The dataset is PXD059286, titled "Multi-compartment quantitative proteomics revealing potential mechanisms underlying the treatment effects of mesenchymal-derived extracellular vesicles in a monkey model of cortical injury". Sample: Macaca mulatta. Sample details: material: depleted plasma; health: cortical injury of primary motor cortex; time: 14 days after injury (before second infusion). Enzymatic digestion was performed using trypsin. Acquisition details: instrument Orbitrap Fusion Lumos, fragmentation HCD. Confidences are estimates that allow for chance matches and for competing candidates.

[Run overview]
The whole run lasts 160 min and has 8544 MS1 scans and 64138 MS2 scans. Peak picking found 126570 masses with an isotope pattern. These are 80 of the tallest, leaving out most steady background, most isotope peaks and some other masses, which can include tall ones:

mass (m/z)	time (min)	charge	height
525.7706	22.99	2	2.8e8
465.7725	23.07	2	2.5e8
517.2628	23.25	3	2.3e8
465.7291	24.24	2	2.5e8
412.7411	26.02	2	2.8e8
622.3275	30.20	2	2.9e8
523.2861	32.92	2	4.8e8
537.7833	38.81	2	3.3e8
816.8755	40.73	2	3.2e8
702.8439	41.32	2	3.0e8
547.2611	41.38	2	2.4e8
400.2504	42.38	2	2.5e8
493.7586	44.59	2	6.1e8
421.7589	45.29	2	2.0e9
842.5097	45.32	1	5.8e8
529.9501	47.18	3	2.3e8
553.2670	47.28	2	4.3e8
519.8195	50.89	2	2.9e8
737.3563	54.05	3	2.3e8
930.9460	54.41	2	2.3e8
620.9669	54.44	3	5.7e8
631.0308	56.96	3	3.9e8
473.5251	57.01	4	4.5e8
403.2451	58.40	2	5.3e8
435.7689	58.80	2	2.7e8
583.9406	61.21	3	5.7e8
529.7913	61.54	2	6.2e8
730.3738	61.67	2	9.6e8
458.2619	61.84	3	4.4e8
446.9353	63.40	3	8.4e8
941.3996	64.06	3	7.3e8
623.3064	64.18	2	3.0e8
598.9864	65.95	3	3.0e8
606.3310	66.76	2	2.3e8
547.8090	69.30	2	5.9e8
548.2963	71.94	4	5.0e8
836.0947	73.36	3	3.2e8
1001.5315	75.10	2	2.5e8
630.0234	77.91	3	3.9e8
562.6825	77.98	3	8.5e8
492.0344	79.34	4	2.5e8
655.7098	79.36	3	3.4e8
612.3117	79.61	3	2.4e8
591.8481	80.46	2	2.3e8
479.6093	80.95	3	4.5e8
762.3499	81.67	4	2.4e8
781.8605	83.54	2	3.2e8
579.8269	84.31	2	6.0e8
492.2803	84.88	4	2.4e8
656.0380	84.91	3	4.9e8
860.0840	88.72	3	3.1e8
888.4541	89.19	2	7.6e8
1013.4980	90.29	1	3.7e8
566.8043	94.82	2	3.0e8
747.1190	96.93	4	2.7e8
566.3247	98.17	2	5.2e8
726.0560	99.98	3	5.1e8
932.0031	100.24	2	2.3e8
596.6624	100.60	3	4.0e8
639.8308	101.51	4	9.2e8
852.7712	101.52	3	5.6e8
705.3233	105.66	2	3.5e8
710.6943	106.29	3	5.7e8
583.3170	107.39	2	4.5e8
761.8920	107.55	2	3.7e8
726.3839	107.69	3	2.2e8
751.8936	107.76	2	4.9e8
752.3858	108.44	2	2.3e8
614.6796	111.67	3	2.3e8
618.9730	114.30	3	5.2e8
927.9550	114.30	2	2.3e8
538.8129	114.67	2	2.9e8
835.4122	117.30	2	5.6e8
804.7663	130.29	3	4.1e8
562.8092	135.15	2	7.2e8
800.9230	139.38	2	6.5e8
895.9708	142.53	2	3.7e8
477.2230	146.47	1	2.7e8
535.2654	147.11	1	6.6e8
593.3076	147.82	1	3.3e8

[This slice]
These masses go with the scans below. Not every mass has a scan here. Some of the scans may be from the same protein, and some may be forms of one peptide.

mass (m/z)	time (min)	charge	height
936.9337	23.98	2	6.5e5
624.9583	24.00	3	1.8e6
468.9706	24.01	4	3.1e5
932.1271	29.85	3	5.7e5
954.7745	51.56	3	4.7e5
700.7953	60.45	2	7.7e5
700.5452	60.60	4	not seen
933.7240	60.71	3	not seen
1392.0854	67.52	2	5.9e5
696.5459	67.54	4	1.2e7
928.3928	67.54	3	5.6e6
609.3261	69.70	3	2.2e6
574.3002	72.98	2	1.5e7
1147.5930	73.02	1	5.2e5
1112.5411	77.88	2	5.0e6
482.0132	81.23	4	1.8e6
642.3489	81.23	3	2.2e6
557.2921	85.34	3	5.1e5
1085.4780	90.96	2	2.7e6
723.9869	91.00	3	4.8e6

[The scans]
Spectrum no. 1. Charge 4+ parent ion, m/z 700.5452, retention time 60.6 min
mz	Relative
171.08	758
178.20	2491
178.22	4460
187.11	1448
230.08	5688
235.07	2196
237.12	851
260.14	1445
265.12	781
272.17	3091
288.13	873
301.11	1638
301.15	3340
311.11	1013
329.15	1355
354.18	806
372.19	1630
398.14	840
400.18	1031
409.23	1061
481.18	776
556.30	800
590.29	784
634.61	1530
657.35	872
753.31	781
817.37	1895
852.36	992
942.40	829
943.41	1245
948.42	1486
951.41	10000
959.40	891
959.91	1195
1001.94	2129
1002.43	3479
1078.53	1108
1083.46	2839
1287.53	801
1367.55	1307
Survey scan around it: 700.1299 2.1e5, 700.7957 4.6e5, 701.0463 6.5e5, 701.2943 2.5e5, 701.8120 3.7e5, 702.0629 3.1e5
Peak assignments: y2 272.17 | y3 409.23 | y4 556.30 | y5 657.35 | y6 817.37 | y7 948.42 | y10 1367.55 | y13²⁺ 852.36 | y15²⁺ 951.41 | y15³⁺ 634.61 | y16²⁺ 1001.94 | y17²⁺ 1083.46 | b3 230.08 | b4 329.15 | b5 400.18 | y15-H2O²⁺ 942.40 | a4 301.15 | a5 372.19 | internal SM[Oxidation] 235.07 | internal YT-CO 237.12 | internal YT 265.12 | internal M[Oxidation]Y 311.11 | internal SM[Oxidation]Y 398.14 | y16²⁺ M+1 1002.43
Putative peptide: GGDVASM[Oxidation]YTPTAQHC[Carbamidomethyl]QMMC[Carbamidomethyl]TFHPR
Match confidence: 0.99
Other candidates: none in contention
Protein: a variant or close relative of Plasma kallikrein (KLKB1, A0A1D5Q7U7)

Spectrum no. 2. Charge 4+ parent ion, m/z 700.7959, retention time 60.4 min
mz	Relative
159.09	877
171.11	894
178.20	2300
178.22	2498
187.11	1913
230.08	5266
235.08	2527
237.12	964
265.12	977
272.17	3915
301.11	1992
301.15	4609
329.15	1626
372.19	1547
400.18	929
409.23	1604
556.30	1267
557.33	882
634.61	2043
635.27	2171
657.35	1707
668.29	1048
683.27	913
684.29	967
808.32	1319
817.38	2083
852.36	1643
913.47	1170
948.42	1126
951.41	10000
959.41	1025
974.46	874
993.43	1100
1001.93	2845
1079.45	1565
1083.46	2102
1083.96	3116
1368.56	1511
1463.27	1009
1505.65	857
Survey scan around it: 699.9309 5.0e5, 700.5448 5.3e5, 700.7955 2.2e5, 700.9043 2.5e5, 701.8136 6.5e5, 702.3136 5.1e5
Peak assignments: y2 272.17 | y3 409.23 | y4 556.30 | y5 657.35 | y6 817.38 | y7 948.42 | y10²⁺ 684.29 | y13²⁺ 852.36 | y15²⁺ 951.41 | y15³⁺ 634.61 | y16²⁺ 1001.93 | y16³⁺ 668.29 | y17²⁺ 1083.46 | b3 230.08 | b4 329.15 | b5 400.18 | y12-NH3²⁺ 808.32 | y16-NH3²⁺ 993.43 | a4 301.15 | a5 372.19 | internal VA 171.11 | internal SM[Oxidation] 235.08 | internal YT-CO 237.12 | internal YT 265.12 | y17²⁺ M+1 1083.96
Putative peptide: GGDVASM[Oxidation]YTPTAQHC[Carbamidomethyl]QMMC[Carbamidomethyl]TFHPR isolated at M+1
Match confidence: 0.99
Other candidates: none in contention
Protein: a variant or close relative of Plasma kallikrein (KLKB1, A0A1D5Q7U7)

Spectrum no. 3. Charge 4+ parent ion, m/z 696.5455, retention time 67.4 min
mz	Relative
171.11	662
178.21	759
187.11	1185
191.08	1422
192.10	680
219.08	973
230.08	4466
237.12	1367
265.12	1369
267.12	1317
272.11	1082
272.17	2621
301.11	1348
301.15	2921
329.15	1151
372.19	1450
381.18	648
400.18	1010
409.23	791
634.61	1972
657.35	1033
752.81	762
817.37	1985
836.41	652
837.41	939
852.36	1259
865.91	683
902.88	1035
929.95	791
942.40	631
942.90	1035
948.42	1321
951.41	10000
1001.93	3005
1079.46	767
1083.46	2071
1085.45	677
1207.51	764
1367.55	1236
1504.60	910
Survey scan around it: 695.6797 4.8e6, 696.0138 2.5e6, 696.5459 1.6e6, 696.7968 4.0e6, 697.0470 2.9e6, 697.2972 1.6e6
Relative to scan 1, the neutral mass is about 16.00 Da lighter. Recurring here: scan 1's y6, y7, y10, y13²⁺, y15²⁺, y15³⁺, y16²⁺ and y17²⁺.
Peak assignments: y2 272.17 | y3 409.23 | y5 657.35 | y6 817.37 | y7 948.42 | y8 1079.46 | y9 1207.51 | y10 1367.55 | y11 1504.60 | y11²⁺ 752.81 | y13²⁺ 852.36 | y14²⁺ 902.88 | y15²⁺ 951.41 | y15³⁺ 634.61 | y16²⁺ 1001.93 | y17²⁺ 1083.46 | b3 230.08 | b4 329.15 | b5 400.18 | y15-H2O²⁺ 942.40 | y15-NH3²⁺ 942.90 | a4 301.15 | a5 372.19 | internal VA 171.11 | internal SM-CO 191.08 | internal SM 219.08 | internal YT-CO 237.12 | internal YT 265.12
Putative peptide: GGDVASMYTPTAQHC[Carbamidomethyl]QMMC[Carbamidomethyl]TFHPR
Match confidence: 0.99
Other candidates: none in contention
Protein: a variant or close relative of Plasma kallikrein (KLKB1, A0A1D5Q7U7)

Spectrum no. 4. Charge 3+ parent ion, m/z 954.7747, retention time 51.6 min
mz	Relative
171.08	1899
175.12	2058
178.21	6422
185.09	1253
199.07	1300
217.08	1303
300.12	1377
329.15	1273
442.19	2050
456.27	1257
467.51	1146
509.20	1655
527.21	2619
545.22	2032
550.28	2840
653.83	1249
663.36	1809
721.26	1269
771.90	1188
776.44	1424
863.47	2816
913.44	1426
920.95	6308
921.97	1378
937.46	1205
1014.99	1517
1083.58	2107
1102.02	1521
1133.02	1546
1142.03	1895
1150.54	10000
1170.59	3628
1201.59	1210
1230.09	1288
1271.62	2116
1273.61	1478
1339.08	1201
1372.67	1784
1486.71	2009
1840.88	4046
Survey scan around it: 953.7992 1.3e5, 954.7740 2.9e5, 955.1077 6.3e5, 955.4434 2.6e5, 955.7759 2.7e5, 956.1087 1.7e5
Peak assignments: y1 175.12 | y4 550.28 | y5 663.36 | y6 776.44 | y7 863.47 | y9 1083.58 | y10 1170.59 | y11 1271.62 | y12 1372.67 | y13 1486.71 | y16 1840.88 | y16²⁺ 920.95 | y18²⁺ 1014.99 | y20²⁺ 1102.02 | y21²⁺ 1150.54 | y21-NH3²⁺ 1142.03 | b2-H2O 171.08 | b3-H2O 300.12 | b6-H2O 545.22 | internal PS 185.09 | internal SE-H2O 199.07 | internal SE 217.08
Putative peptide: TSESGTPSSSTPQENTTSGYSLLSC[Carbamidomethyl]KR
Match confidence: 0.99
Other candidates: none in contention
Protein: a variant or close relative of Plasma kallikrein (KLKB1, A0A1D5Q7U7)

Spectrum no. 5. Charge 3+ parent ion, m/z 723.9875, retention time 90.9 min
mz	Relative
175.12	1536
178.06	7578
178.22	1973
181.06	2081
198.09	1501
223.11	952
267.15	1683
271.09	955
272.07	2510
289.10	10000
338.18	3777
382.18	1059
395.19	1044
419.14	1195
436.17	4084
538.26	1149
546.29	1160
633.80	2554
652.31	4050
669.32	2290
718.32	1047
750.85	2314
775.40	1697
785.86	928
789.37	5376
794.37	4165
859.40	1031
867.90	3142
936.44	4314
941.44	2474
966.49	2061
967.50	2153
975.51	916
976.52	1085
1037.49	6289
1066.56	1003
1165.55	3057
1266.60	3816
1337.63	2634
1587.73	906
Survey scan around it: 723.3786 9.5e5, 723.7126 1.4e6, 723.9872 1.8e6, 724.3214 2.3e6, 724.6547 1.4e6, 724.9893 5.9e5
Peak assignments: y1 175.12 | y2 338.18 | y4 538.26 | y5 652.31 | y6 789.37 | y6²⁺ 395.19 | y7 936.44 | y8 1037.49 | y9 1165.55 | y10 1266.60 | y10²⁺ 633.80 | y11 1337.63 | y11²⁺ 669.32 | y12²⁺ 750.85 | y13 1587.73 | y13²⁺ 794.37 | y14²⁺ 867.90 | y15²⁺ 941.44 | b2 289.10 | b3 436.17 | y14-NH3²⁺ 859.40 | b2-H2O 271.09 | b2-NH3 272.07 | b3-NH3 419.14 | precursor-NH3³⁺ 718.32 | internal FFS 382.18
Putative peptide: C[Carbamidomethyl]QFFSYATQTFHNAEYR
Match confidence: 0.99
Other candidates: none in contention
Protein: Plasma kallikrein (KLKB1, A0A1D5Q7U7)
Probable co-eluting peptide: VPVAVQGEDAVQSLTQGDGVAK [z=3] - y6 546.29 | y8 775.40 | b10 966.49 | y10 975.51

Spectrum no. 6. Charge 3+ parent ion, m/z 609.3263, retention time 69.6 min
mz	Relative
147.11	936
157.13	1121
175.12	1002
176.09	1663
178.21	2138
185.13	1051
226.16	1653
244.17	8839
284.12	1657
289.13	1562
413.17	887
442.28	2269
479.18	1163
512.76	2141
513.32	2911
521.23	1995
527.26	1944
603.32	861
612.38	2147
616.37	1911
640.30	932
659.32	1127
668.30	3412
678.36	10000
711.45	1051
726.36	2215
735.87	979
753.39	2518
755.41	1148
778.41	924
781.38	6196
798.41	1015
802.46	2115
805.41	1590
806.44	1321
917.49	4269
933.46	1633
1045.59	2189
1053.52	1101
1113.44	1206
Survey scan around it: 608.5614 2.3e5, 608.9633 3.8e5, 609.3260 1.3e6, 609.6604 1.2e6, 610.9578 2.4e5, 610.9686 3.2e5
Peak assignments: y1 147.11 | y2 244.17 | y6 616.37 | y8 802.46 | y9 917.49 | y10 1045.59 | b4 521.23 | b5 668.30 | b6 781.38 | b8²⁺ 512.76 | y2-H2O 226.16 | y14-NH3²⁺ 753.39 | b13-H2O²⁺ 726.36 | a5 640.30 | precursor-H2O³⁺ 603.32
Putative peptide: RFGC[Carbamidomethyl]FLKDSVTGTLPK
Match confidence: 0.99
Other candidates: none in contention
Protein: Plasma kallikrein (KLKB1, A0A1D5Q7U7)

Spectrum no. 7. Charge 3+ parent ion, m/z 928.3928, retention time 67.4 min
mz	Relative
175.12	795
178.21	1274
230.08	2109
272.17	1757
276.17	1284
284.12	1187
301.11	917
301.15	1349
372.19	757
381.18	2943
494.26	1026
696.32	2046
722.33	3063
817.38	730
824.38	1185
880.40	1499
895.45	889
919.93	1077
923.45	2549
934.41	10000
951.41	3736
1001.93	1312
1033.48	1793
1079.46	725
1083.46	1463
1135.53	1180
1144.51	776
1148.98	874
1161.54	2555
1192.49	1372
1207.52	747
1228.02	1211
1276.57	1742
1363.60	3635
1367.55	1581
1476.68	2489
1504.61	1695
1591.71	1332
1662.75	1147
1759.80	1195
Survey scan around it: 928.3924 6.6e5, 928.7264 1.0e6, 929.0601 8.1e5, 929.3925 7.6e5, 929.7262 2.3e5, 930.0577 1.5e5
Same neutral mass as scan 3, in a different charge state and at about the same time. The peaks in common include scan 3's y6, y8, y9, y10, y11, y15²⁺, y16²⁺ and y17²⁺.
Peak assignments: y1 175.12 | y2 272.17 | y6 817.38 | y8 1079.46 | y9 1207.52 | y10 1367.55 | y11 1504.61 | y15²⁺ 951.41 | y16²⁺ 1001.93 | y17²⁺ 1083.46 | y18²⁺ 1148.98 | y19²⁺ 1192.49 | y20²⁺ 1228.02 | b3 230.08 | internal TAQ 301.15
Putative peptide: GGDVASMYTPTAQHC[Carbamidomethyl]QMMC[Carbamidomethyl]TFHPR
Match confidence: 0.99
Other candidates: none in contention
Protein: a variant or close relative of Plasma kallikrein (KLKB1, A0A1D5Q7U7)

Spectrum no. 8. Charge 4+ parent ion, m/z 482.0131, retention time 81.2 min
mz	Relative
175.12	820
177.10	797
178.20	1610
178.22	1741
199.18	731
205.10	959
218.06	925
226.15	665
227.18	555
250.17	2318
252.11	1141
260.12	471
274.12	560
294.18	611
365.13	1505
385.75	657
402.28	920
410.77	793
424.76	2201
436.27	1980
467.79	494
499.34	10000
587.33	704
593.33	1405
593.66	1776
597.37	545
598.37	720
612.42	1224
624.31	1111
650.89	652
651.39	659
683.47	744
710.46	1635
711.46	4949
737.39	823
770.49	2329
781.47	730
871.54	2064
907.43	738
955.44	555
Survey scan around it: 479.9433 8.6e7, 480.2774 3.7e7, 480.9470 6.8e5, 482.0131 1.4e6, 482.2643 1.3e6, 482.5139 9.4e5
Peak assignments: y1 175.12 | y3 402.28 | y4 499.34 | y4²⁺ 250.17 | y5 612.42 | y7 770.49 | y7²⁺ 385.75 | y8 871.54 | y8²⁺ 436.27 | y12²⁺ 650.89 | y16³⁺ 593.33 | b2 205.10 | b3 365.13 | b8 955.44 | a2 177.10 | internal GC[Carbamidomethyl] 218.06 | internal PK 226.15 | internal TGT 260.12 | y16³⁺ M+1 593.66 | y12²⁺ M+1 651.39
Putative peptide: FGC[Carbamidomethyl]FLKDSVTGTLPKVR
Match confidence: 0.99
Other candidates: none in contention
Protein: Plasma kallikrein (KLKB1, A0A1D5Q7U7)

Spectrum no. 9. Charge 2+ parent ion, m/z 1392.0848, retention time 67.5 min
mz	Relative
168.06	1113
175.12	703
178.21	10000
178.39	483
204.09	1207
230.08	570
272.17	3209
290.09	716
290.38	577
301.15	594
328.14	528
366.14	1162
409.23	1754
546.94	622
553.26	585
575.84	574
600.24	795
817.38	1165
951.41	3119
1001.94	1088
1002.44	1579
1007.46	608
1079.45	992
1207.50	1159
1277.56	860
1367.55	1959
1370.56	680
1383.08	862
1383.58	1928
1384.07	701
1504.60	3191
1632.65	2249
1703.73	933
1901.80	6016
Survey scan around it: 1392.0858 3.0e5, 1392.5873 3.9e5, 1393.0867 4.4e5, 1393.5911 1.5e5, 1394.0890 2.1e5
Same neutral mass as scan 7, at another charge and at about the same time. Recurring here: that scan's y2, y6, y8, y9, y10, y11, y15²⁺ and y16²⁺.
Peak assignments: y1 175.12 | y2 272.17 | y3 409.23 | y6 817.38 | y8 1079.45 | y9 1207.50 | y10 1367.55 | y11 1504.60 | y12 1632.65 | y13 1703.73 | y15 1901.80 | y15²⁺ 951.41 | y16²⁺ 1001.94 | y21²⁺ 1277.56 | b3 230.08 | b7-H2O 600.24 | precursor-H2O²⁺ 1383.08 | precursor-NH3²⁺ 1383.58 | internal TAQ 301.15 | y16²⁺ M+1 1002.44
Putative peptide: GGDVASMYTPTAQHC[Carbamidomethyl]QMMC[Carbamidomethyl]TFHPR
Match confidence: 0.99
Other candidates: none in contention
Protein: a variant or close relative of Plasma kallikrein (KLKB1, A0A1D5Q7U7)

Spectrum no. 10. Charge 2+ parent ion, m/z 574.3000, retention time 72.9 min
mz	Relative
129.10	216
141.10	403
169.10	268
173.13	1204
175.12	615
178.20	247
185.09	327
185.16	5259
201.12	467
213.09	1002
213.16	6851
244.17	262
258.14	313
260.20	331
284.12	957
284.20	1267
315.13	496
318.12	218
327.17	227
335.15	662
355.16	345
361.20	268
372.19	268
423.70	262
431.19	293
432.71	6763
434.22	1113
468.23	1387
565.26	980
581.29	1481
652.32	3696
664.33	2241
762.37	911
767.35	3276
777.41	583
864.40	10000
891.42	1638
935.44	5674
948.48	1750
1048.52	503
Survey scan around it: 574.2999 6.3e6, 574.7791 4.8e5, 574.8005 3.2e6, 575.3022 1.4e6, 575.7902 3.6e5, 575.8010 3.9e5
Peak assignments: y1 175.12 | y2 335.15 | y3 434.22 | y4 581.29 | y5 652.32 | y6 767.35 | y7 864.40 | y7²⁺ 432.71 | y8 935.44 | y8²⁺ 468.23 | y9 1048.52 | b2 213.16 | b3 284.20 | y2-NH3 318.12 | y7-H2O²⁺ 423.70 | a2 185.16 | internal AP-CO 141.10 | internal AP 169.10 | internal PD-CO 185.09 | internal PD 213.09 | internal APD 284.12 | internal APDA 355.16 | internal PDAF 431.19
Putative peptide: VLAPDAFVC[Carbamidomethyl]R
Match confidence: 0.99
Other candidates: none in contention
Protein: Plasma kallikrein (KLKB1, A0A1D5Q7U7)
Probable co-eluting peptide: SLGNIVMVC[Carbamidomethyl]R [z=2] - b2 201.12 | b3 258.14 | b4 372.19 | y4 565.26 | y5 664.33 | y6 777.41 | y8 948.48

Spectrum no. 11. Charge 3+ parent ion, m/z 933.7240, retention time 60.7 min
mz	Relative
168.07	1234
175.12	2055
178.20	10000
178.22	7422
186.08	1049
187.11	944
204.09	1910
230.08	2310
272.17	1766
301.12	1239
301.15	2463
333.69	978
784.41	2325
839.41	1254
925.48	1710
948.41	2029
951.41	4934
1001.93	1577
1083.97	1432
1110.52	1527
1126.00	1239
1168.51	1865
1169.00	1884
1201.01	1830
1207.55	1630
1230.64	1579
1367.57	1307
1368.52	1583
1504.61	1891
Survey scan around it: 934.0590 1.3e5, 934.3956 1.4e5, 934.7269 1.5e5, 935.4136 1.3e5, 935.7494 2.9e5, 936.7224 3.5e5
The same neutral mass as scan 1, in a different charge state and at about the same time. Shared peaks include that scan's b3, y2, y7, y10, y15²⁺ and y16²⁺.
Peak assignments: y1 175.12 | y2 272.17 | y7 948.41 | y10 1367.57 | y11 1504.61 | y15²⁺ 951.41 | y16²⁺ 1001.93 | b3 230.08 | internal TAQ 301.15
Putative peptide: GGDVASM[Oxidation]YTPTAQHC[Carbamidomethyl]QMMC[Carbamidomethyl]TFHPR
Match confidence: 0.90
Other candidates: none in contention
Protein: a variant or close relative of Plasma kallikrein (KLKB1, A0A1D5Q7U7)

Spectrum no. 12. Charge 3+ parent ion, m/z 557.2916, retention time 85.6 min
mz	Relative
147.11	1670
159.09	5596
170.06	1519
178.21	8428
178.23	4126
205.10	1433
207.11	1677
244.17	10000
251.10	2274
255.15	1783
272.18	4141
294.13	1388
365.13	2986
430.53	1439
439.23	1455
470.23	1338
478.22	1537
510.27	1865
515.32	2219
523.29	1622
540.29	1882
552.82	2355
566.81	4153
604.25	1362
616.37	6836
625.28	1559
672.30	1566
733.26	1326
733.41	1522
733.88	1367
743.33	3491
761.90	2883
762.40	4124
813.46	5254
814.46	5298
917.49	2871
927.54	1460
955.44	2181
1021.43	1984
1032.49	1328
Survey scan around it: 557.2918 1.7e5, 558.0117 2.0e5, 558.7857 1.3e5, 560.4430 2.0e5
Relative to scan 6, this peptide measures about 156.10 Da lighter. The peaks in common include that scan's y1, y2, y6 and y9. Moved by the same mass: that scan's b4 to 365.13 (b3 here), b6 to 625.28 (b5 here).
Peak assignments: y1 147.11 | y2 244.17 | y5 515.32 | y6 616.37 | y9 917.49 | y10²⁺ 523.29 | y14²⁺ 761.90 | b2 205.10 | b3 365.13 | b5 625.28 | b8 955.44 | b8²⁺ 478.22 | y14²⁺ M+1 762.40
Putative peptide: FGC[Carbamidomethyl]FLKDSVTGTLPK
Match confidence: 0.99
Other candidates: none in contention
Protein: Plasma kallikrein (KLKB1, A0A1D5Q7U7)

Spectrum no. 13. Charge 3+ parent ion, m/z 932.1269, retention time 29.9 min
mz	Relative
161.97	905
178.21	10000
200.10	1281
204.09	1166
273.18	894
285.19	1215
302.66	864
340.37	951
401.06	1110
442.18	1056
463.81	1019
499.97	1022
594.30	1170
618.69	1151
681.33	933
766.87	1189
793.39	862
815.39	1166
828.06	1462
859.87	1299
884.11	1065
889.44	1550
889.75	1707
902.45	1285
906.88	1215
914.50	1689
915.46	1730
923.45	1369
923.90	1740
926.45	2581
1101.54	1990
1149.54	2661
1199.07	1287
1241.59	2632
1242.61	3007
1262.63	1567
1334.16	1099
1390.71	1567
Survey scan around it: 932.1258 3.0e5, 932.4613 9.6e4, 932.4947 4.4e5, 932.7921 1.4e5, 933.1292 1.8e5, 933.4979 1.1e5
Peak assignments: y9 1149.54 | y10 1262.63 | y11 1390.71 | y21²⁺ 1241.59 | y23³⁺ 889.44 | b3 200.10 | b7 594.30 | b8 681.33 | b15²⁺ 766.87 | b18²⁺ 902.45 | precursor-NH3³⁺ 926.45
Putative peptide: AGAISGHSLKQC[Carbamidomethyl]GHQISAC[Carbamidomethyl]HRDIYK
Match confidence: 0.90
Other candidates: none in contention
Protein: Plasma kallikrein (KLKB1, A0A1D5Q7U7)

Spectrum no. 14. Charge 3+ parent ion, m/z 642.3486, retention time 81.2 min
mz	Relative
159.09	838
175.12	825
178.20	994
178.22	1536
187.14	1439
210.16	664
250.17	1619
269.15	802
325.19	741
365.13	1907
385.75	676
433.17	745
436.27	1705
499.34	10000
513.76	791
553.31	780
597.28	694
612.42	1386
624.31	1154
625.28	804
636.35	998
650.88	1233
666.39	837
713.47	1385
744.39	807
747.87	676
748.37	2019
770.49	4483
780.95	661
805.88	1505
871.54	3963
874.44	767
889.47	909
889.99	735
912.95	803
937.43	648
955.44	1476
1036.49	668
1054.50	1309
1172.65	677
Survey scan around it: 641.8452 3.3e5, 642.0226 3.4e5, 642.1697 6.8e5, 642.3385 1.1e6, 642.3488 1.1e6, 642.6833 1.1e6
The same neutral mass as scan 8, at another charge and at about the same time. Shared peaks include scan 8's y4, y4²⁺, y5, y7, y7²⁺, y8, y8²⁺ and y12²⁺.
Peak assignments: y1 175.12 | y4 499.34 | y4²⁺ 250.17 | y5 612.42 | y6 713.47 | y7 770.49 | y7²⁺ 385.75 | y8 871.54 | y8²⁺ 436.27 | y11 1172.65 | y12²⁺ 650.88 | y14²⁺ 780.95 | b3 365.13 | b5 625.28 | b8 955.44 | b9 1054.50 | b8-H2O 937.43 | b9-H2O 1036.49 | precursor-H2O³⁺ 636.35
Putative peptide: FGC[Carbamidomethyl]FLKDSVTGTLPKVR
Match confidence: 0.99
Other candidates: none in contention
Protein: Plasma kallikrein (KLKB1, A0A1D5Q7U7)

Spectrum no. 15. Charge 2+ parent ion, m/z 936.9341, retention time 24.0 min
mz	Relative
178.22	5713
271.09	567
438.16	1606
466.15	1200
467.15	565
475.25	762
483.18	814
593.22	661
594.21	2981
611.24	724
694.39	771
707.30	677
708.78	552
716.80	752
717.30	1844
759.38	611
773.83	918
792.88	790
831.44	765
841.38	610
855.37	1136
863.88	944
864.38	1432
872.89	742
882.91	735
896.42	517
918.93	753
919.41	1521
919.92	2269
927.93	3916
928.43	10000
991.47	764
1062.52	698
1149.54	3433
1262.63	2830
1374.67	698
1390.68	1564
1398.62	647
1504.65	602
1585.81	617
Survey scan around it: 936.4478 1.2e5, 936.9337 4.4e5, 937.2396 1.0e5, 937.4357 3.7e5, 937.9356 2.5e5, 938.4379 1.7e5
Compared with scan 13, the neutral mass is about 921.51 Da lighter. Shared peaks include scan 13's y9, y10 and y11.
Peak assignments: y5 694.39 | y6 831.44 | y7 991.47 | y8 1062.52 | y9 1149.54 | y10 1262.63 | y11 1390.68 | y13²⁺ 792.88 | y14²⁺ 872.89 | b4 483.18 | b5 611.24 | b14²⁺ 863.88 | b2-H2O 271.09 | b4-NH3 466.15 | b5-H2O 593.22 | b5-NH3 594.21 | b6-NH3 707.30 | b8-H2O 864.38 | b12-H2O²⁺ 716.80 | b12-NH3²⁺ 717.30 | b13-NH3²⁺ 773.83 | b14-NH3²⁺ 855.37 | precursor-H2O²⁺ 927.93 | precursor-NH3²⁺ 928.43
Putative peptide: QC[Carbamidomethyl]GHQISAC[Carbamidomethyl]HRDIYK
Match confidence: 0.99
Other candidates: none in contention
Protein: Plasma kallikrein (KLKB1, A0A1D5Q7U7)

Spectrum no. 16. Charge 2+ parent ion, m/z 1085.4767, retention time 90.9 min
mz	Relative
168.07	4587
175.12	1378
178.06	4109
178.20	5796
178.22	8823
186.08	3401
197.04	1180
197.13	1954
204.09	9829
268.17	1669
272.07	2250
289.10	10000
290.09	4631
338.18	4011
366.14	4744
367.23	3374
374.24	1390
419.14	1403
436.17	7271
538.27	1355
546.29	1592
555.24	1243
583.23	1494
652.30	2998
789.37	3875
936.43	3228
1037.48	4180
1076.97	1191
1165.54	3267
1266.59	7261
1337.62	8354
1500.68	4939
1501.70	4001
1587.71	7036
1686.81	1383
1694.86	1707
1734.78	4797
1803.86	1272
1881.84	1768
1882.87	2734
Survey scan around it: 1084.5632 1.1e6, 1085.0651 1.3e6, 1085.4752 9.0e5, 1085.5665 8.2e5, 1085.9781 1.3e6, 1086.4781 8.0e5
The same neutral mass as scan 5, in a different charge state and at about the same time. Shared peaks include scan 5's y5, y6, y7, y8, y9, y10, y11 and y13.
Peak assignments: y1 175.12 | y2 338.18 | y4 538.27 | y5 652.30 | y6 789.37 | y7 936.43 | y8 1037.48 | y9 1165.54 | y10 1266.59 | y11 1337.62 | y12 1500.68 | y13 1587.71 | y14 1734.78 | y15 1881.84 | b2 289.10 | b3 436.17 | b4 583.23 | b2-NH3 272.07 | b3-NH3 419.14 | a4 555.24 | precursor-NH3²⁺ 1076.97
Putative peptide: C[Carbamidomethyl]QFFSYATQTFHNAEYR
Match confidence: 0.99
Other candidates: none in contention
Protein: Plasma kallikrein (KLKB1, A0A1D5Q7U7)

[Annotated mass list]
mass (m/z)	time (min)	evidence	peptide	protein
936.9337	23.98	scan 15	QC[Carbamidomethyl]GHQISAC[Carbamidomethyl]HRDIYK	KLKB1
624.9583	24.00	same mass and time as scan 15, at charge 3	QC[Carbamidomethyl]GHQISAC[Carbamidomethyl]HRDIYK	KLKB1
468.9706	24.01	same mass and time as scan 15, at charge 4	QC[Carbamidomethyl]GHQISAC[Carbamidomethyl]HRDIYK	KLKB1
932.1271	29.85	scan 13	AGAISGHSLKQC[Carbamidomethyl]GHQISAC[Carbamidomethyl]HRDIYK	KLKB1
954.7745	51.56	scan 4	TSESGTPSSSTPQENTTSGYSLLSC[Carbamidomethyl]KR	a variant or close relative of KLKB1
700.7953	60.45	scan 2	GGDVASM[Oxidation]YTPTAQHC[Carbamidomethyl]QMMC[Carbamidomethyl]TFHPR isolated at M+1	a variant or close relative of KLKB1
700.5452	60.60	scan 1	GGDVASM[Oxidation]YTPTAQHC[Carbamidomethyl]QMMC[Carbamidomethyl]TFHPR	a variant or close relative of KLKB1
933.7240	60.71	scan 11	GGDVASM[Oxidation]YTPTAQHC[Carbamidomethyl]QMMC[Carbamidomethyl]TFHPR	a variant or close relative of KLKB1
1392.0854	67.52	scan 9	GGDVASMYTPTAQHC[Carbamidomethyl]QMMC[Carbamidomethyl]TFHPR	a variant or close relative of KLKB1
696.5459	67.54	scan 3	GGDVASMYTPTAQHC[Carbamidomethyl]QMMC[Carbamidomethyl]TFHPR	a variant or close relative of KLKB1
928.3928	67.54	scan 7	GGDVASMYTPTAQHC[Carbamidomethyl]QMMC[Carbamidomethyl]TFHPR	a variant or close relative of KLKB1
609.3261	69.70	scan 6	RFGC[Carbamidomethyl]FLKDSVTGTLPK	KLKB1
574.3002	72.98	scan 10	VLAPDAFVC[Carbamidomethyl]R	KLKB1
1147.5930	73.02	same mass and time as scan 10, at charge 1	VLAPDAFVC[Carbamidomethyl]R	KLKB1
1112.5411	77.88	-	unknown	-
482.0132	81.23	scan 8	FGC[Carbamidomethyl]FLKDSVTGTLPKVR	KLKB1
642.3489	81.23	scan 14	FGC[Carbamidomethyl]FLKDSVTGTLPKVR	KLKB1
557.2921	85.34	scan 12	FGC[Carbamidomethyl]FLKDSVTGTLPK	KLKB1
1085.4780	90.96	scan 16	C[Carbamidomethyl]QFFSYATQTFHNAEYR	KLKB1
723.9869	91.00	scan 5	C[Carbamidomethyl]QFFSYATQTFHNAEYR	KLKB1

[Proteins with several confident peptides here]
- Scans 1, 2, 3, 4, 5, 6, 7, 8, 9, 10, 11, 12, 13, 14, 15 and 16: 9 peptides of Plasma kallikrein (KLKB1, A0A1D5Q7U7) or of its close relatives.